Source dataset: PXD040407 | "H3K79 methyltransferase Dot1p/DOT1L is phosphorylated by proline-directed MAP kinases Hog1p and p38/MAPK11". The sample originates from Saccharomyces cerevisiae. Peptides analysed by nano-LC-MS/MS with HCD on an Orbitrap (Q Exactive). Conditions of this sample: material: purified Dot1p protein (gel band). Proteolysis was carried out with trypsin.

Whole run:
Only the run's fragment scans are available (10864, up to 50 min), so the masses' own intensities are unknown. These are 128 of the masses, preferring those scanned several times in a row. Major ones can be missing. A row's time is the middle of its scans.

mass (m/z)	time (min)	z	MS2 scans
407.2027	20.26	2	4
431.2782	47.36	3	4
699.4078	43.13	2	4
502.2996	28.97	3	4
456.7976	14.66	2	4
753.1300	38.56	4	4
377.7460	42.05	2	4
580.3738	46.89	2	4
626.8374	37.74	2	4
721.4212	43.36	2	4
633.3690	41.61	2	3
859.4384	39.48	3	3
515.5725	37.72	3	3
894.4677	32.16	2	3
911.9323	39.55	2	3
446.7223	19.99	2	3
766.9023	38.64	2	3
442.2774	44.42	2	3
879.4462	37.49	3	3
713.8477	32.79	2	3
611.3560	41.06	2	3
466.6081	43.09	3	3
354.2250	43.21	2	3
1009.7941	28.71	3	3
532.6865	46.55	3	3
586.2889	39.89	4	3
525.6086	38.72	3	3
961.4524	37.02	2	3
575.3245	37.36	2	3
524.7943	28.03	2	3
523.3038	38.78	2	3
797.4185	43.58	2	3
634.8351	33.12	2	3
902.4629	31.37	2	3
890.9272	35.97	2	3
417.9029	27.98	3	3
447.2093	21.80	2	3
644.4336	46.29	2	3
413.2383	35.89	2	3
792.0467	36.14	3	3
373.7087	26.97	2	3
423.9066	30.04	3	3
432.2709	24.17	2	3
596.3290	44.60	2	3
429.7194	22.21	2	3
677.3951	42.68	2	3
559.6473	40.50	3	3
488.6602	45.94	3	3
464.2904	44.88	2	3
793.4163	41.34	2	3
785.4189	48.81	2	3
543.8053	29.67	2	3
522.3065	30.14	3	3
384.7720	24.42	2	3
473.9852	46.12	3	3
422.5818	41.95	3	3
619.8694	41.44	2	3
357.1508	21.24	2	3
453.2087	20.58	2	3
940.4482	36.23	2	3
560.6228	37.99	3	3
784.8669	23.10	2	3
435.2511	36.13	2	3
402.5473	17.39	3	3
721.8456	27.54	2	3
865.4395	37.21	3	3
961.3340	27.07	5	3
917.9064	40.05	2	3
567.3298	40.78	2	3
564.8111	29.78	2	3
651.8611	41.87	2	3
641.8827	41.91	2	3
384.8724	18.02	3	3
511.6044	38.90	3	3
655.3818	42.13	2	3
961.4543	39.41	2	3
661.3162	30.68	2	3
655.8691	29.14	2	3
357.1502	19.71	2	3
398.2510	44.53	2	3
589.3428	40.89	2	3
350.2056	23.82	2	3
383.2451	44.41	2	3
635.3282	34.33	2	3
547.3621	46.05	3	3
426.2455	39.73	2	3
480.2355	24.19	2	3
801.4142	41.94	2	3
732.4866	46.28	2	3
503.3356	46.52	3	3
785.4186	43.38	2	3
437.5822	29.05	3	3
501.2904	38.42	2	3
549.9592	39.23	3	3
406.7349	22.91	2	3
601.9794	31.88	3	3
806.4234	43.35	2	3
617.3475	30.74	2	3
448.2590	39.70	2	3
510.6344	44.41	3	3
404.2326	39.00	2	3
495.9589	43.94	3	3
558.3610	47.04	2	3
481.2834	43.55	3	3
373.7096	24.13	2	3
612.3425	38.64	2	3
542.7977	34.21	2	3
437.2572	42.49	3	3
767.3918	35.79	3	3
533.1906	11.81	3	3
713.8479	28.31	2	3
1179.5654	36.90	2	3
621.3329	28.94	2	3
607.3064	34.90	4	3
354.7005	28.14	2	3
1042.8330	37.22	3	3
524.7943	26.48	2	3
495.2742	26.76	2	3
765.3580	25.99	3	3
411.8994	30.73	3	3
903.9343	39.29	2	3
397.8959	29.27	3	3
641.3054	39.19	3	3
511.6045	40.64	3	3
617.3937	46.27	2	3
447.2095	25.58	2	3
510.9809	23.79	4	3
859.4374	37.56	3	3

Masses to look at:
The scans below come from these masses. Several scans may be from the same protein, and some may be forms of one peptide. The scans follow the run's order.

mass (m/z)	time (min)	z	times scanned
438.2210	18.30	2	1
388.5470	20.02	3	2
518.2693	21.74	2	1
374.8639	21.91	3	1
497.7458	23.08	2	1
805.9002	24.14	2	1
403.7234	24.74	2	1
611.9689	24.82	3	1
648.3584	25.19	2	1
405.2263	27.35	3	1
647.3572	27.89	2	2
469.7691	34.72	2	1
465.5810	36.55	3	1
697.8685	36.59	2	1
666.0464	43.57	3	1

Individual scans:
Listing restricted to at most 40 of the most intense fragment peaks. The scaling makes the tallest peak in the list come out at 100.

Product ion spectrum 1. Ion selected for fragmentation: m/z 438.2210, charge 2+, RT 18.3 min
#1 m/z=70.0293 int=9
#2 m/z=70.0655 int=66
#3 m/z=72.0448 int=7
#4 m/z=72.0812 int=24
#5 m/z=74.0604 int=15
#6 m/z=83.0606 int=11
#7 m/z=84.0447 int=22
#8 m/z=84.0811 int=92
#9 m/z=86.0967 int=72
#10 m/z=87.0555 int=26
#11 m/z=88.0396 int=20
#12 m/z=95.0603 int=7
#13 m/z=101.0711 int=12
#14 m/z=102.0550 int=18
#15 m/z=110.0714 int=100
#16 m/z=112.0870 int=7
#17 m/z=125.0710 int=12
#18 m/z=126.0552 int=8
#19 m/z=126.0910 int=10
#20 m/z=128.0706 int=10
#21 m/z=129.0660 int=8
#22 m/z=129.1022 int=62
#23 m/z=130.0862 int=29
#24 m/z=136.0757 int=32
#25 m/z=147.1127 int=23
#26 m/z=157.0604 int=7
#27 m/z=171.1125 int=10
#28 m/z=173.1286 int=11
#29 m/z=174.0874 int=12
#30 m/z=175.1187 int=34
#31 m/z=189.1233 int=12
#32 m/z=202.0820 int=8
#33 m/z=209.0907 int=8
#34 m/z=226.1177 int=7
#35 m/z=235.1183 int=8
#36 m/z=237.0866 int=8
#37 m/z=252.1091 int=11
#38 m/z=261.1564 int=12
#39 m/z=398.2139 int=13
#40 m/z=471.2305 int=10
ID: NSYIHNK (prob. 95%)
Source protein: Eukaryotic translation initiation factor 3 subunit A (RPG1, P38249)
Ions assigned: 84.0811 -> imm K-NH3; 86.0967 -> imm L/I; 87.0555 -> a1; 110.0714 -> imm H; 129.1022 -> y1-H2O; 130.0862 -> y1-NH3; 136.0757 -> imm Y; 147.1127 -> y1; 174.0874 -> a2; 202.0820 -> b2; 261.1564 -> y2; 398.2139 -> y3

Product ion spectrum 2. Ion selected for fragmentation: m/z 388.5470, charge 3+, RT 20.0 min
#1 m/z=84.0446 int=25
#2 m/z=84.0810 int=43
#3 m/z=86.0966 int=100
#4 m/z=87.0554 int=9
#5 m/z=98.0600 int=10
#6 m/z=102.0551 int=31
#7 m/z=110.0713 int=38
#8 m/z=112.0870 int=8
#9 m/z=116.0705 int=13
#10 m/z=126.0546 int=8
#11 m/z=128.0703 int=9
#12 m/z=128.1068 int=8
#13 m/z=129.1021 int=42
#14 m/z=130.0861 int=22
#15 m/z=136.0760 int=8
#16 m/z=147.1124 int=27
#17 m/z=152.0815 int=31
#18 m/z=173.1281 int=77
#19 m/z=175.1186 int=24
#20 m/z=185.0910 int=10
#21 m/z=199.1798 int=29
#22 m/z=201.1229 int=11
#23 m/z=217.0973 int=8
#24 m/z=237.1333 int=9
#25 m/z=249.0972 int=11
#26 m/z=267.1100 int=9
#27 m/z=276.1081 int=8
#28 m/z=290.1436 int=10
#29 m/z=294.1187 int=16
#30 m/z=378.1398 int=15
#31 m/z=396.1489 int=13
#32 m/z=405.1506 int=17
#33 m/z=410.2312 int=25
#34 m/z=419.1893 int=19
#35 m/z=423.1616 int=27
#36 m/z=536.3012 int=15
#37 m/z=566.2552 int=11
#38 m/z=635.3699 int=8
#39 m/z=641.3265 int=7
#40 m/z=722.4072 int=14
ID: SLGSPSVSSSKK (prob. 99%)
Source protein: Serine/threonine-protein kinase PTK2/STK2 (PTK2, P47116)
Ions assigned: 84.0810 -> imm K-NH3; 86.0966 -> imm L/I; 129.1021 -> y1-H2O; 130.0861 -> y1-NH3; 147.1124 -> y1; 173.1281 -> a2; 201.1229 -> b2; 410.2312 -> y8^2; 536.3012 -> y5; 635.3699 -> y6; 722.4072 -> y7

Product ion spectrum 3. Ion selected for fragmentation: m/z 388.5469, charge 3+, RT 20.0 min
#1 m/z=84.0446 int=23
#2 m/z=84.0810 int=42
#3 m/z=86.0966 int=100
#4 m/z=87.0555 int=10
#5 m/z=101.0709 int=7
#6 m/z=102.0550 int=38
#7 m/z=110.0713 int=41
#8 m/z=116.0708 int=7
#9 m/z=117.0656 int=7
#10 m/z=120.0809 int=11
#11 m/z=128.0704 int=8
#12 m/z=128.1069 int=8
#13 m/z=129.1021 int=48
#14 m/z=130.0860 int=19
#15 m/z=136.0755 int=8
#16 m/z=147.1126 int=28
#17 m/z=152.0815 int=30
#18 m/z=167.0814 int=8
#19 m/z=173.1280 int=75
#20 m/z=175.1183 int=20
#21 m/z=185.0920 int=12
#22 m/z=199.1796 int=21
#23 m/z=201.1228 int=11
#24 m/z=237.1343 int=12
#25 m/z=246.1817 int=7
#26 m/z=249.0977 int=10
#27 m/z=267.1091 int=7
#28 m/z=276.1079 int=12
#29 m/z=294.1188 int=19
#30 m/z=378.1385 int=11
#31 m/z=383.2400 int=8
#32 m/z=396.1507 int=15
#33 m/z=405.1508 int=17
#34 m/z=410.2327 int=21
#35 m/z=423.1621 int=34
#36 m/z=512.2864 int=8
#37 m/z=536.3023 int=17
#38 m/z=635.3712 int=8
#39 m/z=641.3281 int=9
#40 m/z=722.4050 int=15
The same precursor as scan 2 and at about the same time. Shared peaks include scan 2's b2, y1, y5, y6, y7 and y8^2.
ID: SLGSPSVSSSKK (prob. 99%)
Source protein: Serine/threonine-protein kinase PTK2/STK2 (PTK2, P47116)
Ions assigned: 84.0810 -> imm K-NH3; 86.0966 -> imm L/I; 129.1021 -> y1-H2O; 130.0860 -> y1-NH3; 147.1126 -> y1; 173.1280 -> a2; 201.1228 -> b2; 410.2327 -> y8^2; 536.3023 -> y5; 635.3712 -> y6; 722.4050 -> y7

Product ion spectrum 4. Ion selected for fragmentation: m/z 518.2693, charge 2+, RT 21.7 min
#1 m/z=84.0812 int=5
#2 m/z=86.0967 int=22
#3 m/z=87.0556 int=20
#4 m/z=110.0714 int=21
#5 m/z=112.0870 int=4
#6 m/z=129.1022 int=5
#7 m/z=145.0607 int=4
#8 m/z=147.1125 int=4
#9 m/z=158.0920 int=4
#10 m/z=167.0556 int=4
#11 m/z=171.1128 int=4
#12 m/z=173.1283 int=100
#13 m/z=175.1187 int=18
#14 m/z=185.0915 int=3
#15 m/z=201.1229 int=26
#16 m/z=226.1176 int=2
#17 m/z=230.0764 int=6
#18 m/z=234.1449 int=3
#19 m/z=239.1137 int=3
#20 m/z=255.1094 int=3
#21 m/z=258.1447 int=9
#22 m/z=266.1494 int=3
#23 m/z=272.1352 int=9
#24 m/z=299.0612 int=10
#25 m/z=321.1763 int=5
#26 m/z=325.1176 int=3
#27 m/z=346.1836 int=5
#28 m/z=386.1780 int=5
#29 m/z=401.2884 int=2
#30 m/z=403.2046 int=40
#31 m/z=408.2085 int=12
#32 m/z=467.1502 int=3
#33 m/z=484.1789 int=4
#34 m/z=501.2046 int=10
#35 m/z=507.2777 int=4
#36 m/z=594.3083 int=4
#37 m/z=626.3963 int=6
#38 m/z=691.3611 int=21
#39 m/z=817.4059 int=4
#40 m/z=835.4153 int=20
Compared with scan 3, this peptide measures about 128.09 Da lighter. The peaks in common include that scan's b2 and y1. Shifted by that mass, divided by the ion's charge: that scan's y5 to 408.2085 (y4 here), y6 to 507.2777 (y5 here), y7 to 594.3083 (y6 here), y8^2 to 346.1836 (y7^2 here).
ID: SLGSPSVSSSK (prob. 99%)
Source protein: Serine/threonine-protein kinase PTK2/STK2 (PTK2, P47116)
Ions assigned: 84.0812 -> imm K-NH3; 86.0967 -> imm L/I; 129.1022 -> y1-H2O; 145.0607 -> internal GS; 147.1125 -> y1; 171.1128 -> internal LG; 173.1283 -> a2; 185.0915 -> internal SP; 201.1229 -> b2; 234.1449 -> y2; 258.1447 -> b3; 321.1763 -> y3; 346.1836 -> y7^2; 408.2085 -> y4; 507.2777 -> y5; 594.3083 -> y6; 691.3611 -> y7; 817.4059 -> y9-H2O; 835.4153 -> y9

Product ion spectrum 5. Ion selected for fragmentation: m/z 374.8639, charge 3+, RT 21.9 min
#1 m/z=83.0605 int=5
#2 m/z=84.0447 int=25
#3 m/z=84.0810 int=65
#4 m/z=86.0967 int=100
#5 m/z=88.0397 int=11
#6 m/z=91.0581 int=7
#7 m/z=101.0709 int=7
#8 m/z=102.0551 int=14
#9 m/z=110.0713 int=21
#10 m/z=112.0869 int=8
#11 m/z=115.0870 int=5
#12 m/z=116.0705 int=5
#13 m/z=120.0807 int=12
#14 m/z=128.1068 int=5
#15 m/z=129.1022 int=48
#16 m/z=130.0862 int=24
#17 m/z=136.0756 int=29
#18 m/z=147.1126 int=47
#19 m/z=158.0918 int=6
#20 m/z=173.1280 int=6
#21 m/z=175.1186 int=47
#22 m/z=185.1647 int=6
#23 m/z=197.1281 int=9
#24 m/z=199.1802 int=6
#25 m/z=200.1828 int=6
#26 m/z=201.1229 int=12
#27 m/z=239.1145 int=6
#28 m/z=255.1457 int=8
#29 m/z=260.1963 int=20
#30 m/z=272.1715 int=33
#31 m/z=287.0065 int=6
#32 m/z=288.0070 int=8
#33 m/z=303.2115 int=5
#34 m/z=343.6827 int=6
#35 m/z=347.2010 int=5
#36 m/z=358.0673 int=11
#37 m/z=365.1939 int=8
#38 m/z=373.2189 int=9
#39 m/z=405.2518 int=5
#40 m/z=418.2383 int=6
ID: KYLEDTTPR (prob. 98%)
Source protein: Glutamine--tRNA ligase (GLN4, P13188)
Ions assigned: 84.0447 -> imm E-H2O; 84.0810 -> imm K-NH3; 86.0967 -> imm L/I; 88.0397 -> imm D; 102.0551 -> imm E; 112.0869 -> imm R-NH3; 136.0756 -> imm Y; 158.0918 -> y1-NH3; 175.1186 -> y1; 255.1457 -> y2-NH3; 272.1715 -> y2; 373.2189 -> y3; 405.2518 -> b3

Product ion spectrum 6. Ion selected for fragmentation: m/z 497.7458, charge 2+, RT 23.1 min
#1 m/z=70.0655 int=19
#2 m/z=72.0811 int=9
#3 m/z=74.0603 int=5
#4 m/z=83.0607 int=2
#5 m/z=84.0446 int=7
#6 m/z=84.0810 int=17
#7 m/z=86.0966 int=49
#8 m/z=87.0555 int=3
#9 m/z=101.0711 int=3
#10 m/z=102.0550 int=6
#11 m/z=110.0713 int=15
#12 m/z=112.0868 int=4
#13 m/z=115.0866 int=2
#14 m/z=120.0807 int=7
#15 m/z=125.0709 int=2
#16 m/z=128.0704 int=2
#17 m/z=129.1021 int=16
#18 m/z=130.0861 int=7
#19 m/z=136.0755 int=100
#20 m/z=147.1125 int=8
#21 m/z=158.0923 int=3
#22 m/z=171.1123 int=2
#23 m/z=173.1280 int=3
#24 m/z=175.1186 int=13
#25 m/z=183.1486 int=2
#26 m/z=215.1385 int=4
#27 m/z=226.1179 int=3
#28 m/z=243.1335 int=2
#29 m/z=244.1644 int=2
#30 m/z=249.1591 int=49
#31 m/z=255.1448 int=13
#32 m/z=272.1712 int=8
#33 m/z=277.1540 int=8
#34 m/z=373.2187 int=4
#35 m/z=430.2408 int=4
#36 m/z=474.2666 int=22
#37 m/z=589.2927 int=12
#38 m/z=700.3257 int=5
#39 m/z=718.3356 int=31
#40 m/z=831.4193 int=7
Relative to scan 5, this peptide measures about 128.09 Da lighter. The peaks in common include scan 5's y1, y2 and y3. Moved by the same mass: that scan's b3 to 277.1540 (b2 here).
ID: YLEDTTPR (prob. 99%)
Source protein: Glutamine--tRNA ligase (GLN4, P13188)
Ions assigned: 70.0655 -> imm P; 74.0603 -> imm T; 84.0446 -> imm E-H2O; 86.0966 -> imm L/I; 102.0550 -> imm E; 112.0868 -> imm R-NH3; 136.0755 -> imm Y; 158.0923 -> y1-NH3; 175.1186 -> y1; 215.1385 -> internal LE-CO; 243.1335 -> internal LE; 249.1591 -> a2; 255.1448 -> y2-NH3; 272.1712 -> y2; 277.1540 -> b2; 373.2187 -> y3; 474.2666 -> y4; 589.2927 -> y5; 700.3257 -> y6-H2O; 718.3356 -> y6; 831.4193 -> y7

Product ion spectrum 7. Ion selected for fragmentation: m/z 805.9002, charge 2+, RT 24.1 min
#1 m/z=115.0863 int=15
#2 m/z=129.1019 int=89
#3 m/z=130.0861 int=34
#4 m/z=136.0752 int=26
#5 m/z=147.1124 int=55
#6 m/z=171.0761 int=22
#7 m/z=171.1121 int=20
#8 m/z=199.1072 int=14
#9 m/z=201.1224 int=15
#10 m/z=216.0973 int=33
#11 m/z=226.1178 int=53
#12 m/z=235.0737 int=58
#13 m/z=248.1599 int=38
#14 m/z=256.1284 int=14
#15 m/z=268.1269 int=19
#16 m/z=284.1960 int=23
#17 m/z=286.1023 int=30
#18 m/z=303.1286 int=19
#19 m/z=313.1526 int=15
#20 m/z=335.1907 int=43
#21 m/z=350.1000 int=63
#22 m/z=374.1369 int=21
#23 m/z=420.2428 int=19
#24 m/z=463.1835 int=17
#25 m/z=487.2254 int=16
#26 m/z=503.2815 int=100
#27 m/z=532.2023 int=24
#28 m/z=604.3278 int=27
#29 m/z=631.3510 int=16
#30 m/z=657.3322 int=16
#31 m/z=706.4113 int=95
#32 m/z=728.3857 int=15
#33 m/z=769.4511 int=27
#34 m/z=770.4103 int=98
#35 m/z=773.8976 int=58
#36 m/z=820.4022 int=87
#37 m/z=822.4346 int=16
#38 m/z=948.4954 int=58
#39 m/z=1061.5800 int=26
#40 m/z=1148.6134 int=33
ID: M[Oxidation]SDLSLKSETPASTK (prob. 99%)
Source protein: Serine/threonine-protein kinase PTK2/STK2 (PTK2, P47116)
Ions assigned: 129.1019 -> y1-H2O; 130.0861 -> y1-NH3; 147.1124 -> y1; 171.0761 -> b2-CH4SO; 171.1121 -> internal TP-CO; 199.1072 -> internal TP; 201.1224 -> internal LS; 235.0737 -> b2; 248.1599 -> y2; 256.1284 -> internal PAS; 286.1023 -> b3-CH4SO; 335.1907 -> y3; 350.1000 -> b3; 463.1835 -> b4; 503.2815 -> y5; 532.2023 -> b5-H2O; 604.3278 -> y6; 631.3510 -> y12^2; 773.8976 -> parent-CH4SO^2; 820.4022 -> y8; 948.4954 -> y9; 1061.5800 -> y10; 1148.6134 -> y11

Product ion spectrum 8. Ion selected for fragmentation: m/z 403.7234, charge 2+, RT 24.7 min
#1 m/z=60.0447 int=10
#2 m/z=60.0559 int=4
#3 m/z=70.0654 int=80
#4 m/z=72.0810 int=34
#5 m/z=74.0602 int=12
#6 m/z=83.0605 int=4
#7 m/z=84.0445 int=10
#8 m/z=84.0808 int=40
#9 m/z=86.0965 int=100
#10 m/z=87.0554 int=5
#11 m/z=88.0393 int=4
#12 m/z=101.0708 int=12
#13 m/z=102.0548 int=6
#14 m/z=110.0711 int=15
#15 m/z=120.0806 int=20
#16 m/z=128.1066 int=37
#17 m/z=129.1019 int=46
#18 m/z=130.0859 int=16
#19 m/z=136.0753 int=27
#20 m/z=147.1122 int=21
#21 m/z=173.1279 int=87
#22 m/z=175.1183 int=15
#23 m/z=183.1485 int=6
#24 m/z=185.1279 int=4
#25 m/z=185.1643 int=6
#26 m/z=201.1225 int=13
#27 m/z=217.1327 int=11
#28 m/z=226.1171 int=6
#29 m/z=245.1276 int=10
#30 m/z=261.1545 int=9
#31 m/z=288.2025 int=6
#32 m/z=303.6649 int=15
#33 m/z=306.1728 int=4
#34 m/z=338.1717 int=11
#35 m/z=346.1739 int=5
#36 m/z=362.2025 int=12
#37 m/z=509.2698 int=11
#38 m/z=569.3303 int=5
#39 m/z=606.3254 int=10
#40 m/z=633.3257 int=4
ID: TVPFTNK (prob. 99%)
Source protein: Glutamine--tRNA ligase (GLN4, P13188)
Ions assigned: 70.0654 -> imm P; 72.0810 -> imm V; 74.0602 -> a1; 84.0808 -> imm K-NH3; 87.0554 -> imm N; 120.0806 -> imm F; 129.1019 -> y1-H2O; 130.0859 -> y1-NH3; 147.1122 -> y1; 173.1279 -> a2; 201.1225 -> b2; 217.1327 -> internal PF-CO; 245.1276 -> internal PF; 261.1545 -> y2; 303.6649 -> y5^2; 346.1739 -> internal PFT; 362.2025 -> y3; 509.2698 -> y4; 606.3254 -> y5

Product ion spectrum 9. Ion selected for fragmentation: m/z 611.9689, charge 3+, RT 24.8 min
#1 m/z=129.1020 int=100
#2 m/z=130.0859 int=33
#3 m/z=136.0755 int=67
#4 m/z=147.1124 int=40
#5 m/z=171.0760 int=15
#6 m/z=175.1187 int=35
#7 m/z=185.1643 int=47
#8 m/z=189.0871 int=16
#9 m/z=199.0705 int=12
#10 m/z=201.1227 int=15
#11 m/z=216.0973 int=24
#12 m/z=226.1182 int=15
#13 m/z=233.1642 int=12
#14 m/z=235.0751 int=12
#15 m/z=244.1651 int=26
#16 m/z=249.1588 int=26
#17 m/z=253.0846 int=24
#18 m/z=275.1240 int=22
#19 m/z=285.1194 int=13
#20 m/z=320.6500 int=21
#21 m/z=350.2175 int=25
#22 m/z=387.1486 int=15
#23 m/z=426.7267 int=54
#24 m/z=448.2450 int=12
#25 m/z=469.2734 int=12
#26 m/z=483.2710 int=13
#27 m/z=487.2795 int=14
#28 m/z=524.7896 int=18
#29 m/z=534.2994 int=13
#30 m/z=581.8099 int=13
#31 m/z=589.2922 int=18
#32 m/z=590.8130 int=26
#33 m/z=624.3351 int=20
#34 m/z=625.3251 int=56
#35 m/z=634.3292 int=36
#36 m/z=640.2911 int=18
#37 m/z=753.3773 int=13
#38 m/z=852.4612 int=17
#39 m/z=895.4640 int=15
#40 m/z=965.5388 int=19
ID: VIHHHLDITNSVTNM[Oxidation]S (prob. 99%)
Source protein: Serine/threonine-protein kinase PTK2/STK2 (PTK2, P47116)
Ions assigned: 185.1643 -> a2; 189.0871 -> y2-CH4SO; 201.1227 -> internal VT; 216.0973 -> internal TN; 235.0751 -> y2-H2O; 253.0846 -> y2; 275.1240 -> internal HH; 350.2175 -> b3; 426.7267 -> b7^2; 483.2710 -> b8^2; 487.2795 -> b4; 524.7896 -> b9-H2O^2; 581.8099 -> b10-H2O^2; 590.8130 -> b10^2; 624.3351 -> b5; 625.3251 -> b11-H2O^2; 634.3292 -> b11^2; 965.5388 -> b8

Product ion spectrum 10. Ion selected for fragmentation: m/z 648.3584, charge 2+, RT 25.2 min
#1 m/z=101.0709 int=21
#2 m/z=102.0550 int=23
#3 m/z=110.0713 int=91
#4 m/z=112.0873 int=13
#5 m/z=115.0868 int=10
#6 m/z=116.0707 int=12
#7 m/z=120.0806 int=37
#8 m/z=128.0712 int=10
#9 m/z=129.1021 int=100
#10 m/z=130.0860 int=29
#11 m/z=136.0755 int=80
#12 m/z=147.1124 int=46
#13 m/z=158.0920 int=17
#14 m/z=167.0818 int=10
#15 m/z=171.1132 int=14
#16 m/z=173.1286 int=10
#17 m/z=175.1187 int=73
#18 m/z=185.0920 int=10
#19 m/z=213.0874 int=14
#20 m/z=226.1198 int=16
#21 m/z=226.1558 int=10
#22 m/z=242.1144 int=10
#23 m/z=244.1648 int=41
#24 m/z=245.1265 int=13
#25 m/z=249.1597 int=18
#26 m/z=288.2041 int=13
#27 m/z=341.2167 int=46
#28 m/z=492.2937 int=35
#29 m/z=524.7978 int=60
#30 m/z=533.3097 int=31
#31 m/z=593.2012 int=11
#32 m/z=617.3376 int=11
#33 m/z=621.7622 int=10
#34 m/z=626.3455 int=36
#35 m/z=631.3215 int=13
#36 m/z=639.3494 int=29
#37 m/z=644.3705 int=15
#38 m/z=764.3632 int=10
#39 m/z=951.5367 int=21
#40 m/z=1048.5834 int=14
ID: not identified

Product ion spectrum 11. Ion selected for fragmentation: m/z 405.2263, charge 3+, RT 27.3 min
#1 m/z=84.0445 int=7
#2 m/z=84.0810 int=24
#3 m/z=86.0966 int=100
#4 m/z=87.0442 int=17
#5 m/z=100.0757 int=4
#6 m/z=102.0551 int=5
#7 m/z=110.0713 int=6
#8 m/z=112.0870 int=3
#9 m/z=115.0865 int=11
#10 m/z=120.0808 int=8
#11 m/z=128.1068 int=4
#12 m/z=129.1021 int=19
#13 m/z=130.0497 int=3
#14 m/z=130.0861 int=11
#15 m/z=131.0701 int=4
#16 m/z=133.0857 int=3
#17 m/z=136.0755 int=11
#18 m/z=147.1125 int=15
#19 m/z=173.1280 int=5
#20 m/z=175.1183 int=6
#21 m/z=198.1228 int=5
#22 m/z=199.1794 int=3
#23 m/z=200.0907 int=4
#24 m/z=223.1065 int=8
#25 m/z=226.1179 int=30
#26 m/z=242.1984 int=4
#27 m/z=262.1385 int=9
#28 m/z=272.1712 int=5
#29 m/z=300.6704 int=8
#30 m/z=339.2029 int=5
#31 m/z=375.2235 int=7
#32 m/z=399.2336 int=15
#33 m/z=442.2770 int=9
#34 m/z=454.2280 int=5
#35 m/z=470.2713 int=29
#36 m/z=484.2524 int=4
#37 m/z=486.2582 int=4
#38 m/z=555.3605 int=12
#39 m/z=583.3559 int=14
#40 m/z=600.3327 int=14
ID: unassigned

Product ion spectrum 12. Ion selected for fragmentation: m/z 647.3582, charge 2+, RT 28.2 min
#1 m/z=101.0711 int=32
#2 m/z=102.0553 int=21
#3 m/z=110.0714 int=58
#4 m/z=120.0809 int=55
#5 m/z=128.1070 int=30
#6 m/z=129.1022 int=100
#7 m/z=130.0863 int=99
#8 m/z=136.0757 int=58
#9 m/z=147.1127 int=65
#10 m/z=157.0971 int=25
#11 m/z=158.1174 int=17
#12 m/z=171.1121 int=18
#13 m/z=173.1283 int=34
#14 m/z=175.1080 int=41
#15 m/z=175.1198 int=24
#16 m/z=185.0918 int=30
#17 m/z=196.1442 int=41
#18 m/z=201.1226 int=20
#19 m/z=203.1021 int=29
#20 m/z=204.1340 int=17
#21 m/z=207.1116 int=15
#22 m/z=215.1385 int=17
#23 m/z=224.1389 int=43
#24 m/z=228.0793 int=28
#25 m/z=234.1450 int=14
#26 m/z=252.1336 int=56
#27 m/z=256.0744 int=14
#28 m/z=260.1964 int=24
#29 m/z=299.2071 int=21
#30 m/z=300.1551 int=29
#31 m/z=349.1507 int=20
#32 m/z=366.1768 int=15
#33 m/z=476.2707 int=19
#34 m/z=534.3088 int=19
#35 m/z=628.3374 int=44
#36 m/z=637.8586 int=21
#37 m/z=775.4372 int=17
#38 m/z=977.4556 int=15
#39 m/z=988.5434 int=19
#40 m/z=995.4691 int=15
ID: no confident match

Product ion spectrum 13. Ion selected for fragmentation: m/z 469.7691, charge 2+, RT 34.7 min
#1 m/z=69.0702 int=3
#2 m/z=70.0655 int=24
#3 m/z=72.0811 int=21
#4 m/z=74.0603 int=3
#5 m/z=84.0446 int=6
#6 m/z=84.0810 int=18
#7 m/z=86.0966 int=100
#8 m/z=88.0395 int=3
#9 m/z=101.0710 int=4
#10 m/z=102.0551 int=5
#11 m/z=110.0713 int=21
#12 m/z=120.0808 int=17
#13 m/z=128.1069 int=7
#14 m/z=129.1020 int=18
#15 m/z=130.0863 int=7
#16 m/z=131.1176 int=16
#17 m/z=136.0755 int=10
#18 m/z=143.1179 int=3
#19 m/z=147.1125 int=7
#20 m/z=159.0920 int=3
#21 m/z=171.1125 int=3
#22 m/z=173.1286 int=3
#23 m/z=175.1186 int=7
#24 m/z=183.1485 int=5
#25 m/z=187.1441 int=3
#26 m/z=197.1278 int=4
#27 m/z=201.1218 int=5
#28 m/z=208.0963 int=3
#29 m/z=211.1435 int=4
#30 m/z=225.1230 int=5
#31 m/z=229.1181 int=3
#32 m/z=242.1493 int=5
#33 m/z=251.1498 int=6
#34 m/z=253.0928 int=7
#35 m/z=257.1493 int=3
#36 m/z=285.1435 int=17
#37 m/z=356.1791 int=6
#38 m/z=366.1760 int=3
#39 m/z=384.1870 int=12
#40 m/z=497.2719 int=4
ID: LQSILHDL (prob. 90%)
Source protein: Ribosome-releasing factor 2, mitochondrial (MEF2, P39677)
Ions assigned: 84.0446 -> imm Q-NH3; 86.0966 -> imm L/I; 88.0395 -> imm D; 101.0710 -> imm Q; 110.0713 -> imm H; 225.1230 -> b2-NH3; 229.1181 -> y2-H2O; 242.1493 -> b2; 366.1760 -> y3-H2O; 384.1870 -> y3; 497.2719 -> y4

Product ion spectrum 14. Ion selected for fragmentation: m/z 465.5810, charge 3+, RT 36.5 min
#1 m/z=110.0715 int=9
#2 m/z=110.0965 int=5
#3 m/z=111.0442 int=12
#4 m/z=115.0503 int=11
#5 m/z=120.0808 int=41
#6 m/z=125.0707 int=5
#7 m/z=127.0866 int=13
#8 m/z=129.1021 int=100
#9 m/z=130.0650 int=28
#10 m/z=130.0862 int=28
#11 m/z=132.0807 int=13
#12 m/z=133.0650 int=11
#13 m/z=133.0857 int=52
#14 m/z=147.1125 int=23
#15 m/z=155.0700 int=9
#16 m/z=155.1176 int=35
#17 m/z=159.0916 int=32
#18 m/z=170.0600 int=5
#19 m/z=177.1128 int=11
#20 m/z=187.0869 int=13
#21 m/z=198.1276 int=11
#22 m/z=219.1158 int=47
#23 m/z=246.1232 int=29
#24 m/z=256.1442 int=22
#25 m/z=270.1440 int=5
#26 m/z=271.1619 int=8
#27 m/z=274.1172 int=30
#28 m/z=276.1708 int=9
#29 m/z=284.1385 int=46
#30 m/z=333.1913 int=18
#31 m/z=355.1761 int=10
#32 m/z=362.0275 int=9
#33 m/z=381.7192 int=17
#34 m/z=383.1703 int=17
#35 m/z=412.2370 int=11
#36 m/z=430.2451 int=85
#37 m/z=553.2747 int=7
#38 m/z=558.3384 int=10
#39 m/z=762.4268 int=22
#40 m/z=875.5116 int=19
ID: M[Oxidation]VSWLGFKPWK (prob. 98%)
Source protein: Glutamine--tRNA ligase (GLN4, P13188)
Ions assigned: 120.0808 -> imm F; 129.1021 -> y1-H2O; 130.0862 -> y1-NH3; 147.1125 -> y1; 159.0916 -> imm W; 219.1158 -> a2; 270.1440 -> b3-CH4SO; 271.1619 -> y4-NH3^2; 333.1913 -> y2; 381.7192 -> y6^2; 430.2451 -> y3; 558.3384 -> y4; 762.4268 -> y6; 875.5116 -> y7

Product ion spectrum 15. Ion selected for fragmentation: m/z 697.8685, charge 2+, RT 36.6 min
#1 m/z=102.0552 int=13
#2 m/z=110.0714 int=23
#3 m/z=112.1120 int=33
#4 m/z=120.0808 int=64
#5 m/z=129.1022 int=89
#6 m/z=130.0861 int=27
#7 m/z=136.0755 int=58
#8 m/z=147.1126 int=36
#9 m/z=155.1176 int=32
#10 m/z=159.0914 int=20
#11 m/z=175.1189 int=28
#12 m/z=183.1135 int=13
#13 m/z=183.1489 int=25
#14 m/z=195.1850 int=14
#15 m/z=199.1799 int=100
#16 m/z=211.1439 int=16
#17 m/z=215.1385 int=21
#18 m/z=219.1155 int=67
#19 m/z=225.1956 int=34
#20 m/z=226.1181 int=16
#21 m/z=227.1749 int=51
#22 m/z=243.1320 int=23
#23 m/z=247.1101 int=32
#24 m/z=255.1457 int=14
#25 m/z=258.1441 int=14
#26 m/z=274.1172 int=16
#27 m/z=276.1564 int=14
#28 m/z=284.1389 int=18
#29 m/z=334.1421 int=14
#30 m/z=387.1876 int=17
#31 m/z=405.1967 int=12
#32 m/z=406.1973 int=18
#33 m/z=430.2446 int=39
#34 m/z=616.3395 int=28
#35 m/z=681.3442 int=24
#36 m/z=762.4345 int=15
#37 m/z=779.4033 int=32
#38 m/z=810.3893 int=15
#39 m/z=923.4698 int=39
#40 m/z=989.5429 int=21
Same neutral mass as scan 14, at another charge and at about the same time. Recurring here: scan 14's y1, y3 and y6.
ID: M[Oxidation]VSWLGFKPWK (prob. 99%)
Source protein: Glutamine--tRNA ligase (GLN4, P13188)
Ions assigned: 120.0808 -> imm F; 129.1022 -> y1-H2O; 130.0861 -> y1-NH3; 147.1126 -> y1; 159.0914 -> imm W; 183.1135 -> b2-CH4SO; 219.1155 -> a2; 247.1101 -> b2; 334.1421 -> b3; 430.2446 -> y3; 762.4345 -> y6

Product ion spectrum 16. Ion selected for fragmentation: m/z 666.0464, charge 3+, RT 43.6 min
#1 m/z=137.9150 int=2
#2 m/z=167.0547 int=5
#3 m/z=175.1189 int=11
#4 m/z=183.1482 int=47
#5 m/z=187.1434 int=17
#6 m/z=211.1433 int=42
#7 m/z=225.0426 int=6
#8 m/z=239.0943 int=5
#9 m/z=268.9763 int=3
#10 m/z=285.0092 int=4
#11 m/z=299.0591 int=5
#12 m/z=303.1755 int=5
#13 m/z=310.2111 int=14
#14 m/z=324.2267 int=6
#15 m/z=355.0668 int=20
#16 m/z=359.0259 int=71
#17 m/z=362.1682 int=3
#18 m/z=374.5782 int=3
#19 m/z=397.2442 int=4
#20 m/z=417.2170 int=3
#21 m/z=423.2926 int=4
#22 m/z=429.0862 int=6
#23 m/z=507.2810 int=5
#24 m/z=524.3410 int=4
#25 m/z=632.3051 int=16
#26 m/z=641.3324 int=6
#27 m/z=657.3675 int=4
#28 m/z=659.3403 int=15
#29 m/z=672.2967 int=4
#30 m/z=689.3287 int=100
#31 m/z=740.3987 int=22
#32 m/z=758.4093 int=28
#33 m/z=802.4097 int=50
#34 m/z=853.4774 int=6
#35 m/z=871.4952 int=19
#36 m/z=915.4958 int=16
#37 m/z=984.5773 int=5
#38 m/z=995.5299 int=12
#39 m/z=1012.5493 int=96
ID: TLM[Oxidation]SPIVILPLLGNSQGAR (prob. 99%)
Source protein: Negative regulator of sporulation PMD1 (PMD1, P32634)
Ions assigned: 175.1189 -> y1; 183.1482 -> internal PI-CO; 187.1434 -> a2; 211.1433 -> internal PI; 303.1755 -> y3; 310.2111 -> internal PIV; 324.2267 -> internal ILP; 362.1682 -> b3; 397.2442 -> internal SPIV; 423.2926 -> internal PIVI; 632.3051 -> y6; 641.3324 -> b6-H2O; 659.3403 -> b6; 672.2967 -> y7-NH3; 689.3287 -> y7; 740.3987 -> b7-H2O; 758.4093 -> b7; 802.4097 -> y8; 853.4774 -> b8-H2O; 871.4952 -> b8; 915.4958 -> y9; 984.5773 -> b9; 995.5299 -> y10-NH3; 1012.5493 -> y10

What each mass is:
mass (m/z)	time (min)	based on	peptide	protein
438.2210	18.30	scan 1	NSYIHNK	RPG1
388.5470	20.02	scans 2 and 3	SLGSPSVSSSKK	PTK2
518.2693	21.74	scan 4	SLGSPSVSSSK	PTK2
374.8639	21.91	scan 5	KYLEDTTPR	GLN4
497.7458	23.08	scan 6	YLEDTTPR	GLN4
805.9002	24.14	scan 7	M[Oxidation]SDLSLKSETPASTK	PTK2
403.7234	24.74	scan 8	TVPFTNK	GLN4
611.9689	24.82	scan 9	VIHHHLDITNSVTNM[Oxidation]S	PTK2
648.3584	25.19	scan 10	unlabelled	-
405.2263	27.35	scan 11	unlabelled	-
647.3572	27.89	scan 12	unlabelled	-
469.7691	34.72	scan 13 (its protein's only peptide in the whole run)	LQSILHDL	MEF2 (rests on one peptide)
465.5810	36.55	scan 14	M[Oxidation]VSWLGFKPWK	GLN4
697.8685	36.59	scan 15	M[Oxidation]VSWLGFKPWK	GLN4
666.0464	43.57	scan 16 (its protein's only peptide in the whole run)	TLM[Oxidation]SPIVILPLLGNSQGAR	PMD1 (rests on one peptide)

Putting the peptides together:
- Scans 2, 3, 4, 7 and 9: 4 peptides of Serine/threonine-protein kinase PTK2/STK2 (PTK2, P47116). These scans cover residues 751-765, 781-792 and 795-810 of its 818 residues.
- Scans 5, 6, 8, 14 and 15: 4 peptides of Glutamine--tRNA ligase (GLN4, P13188). These scans cover residues 309-319, 561-569 and 607-613 of its 809 residues.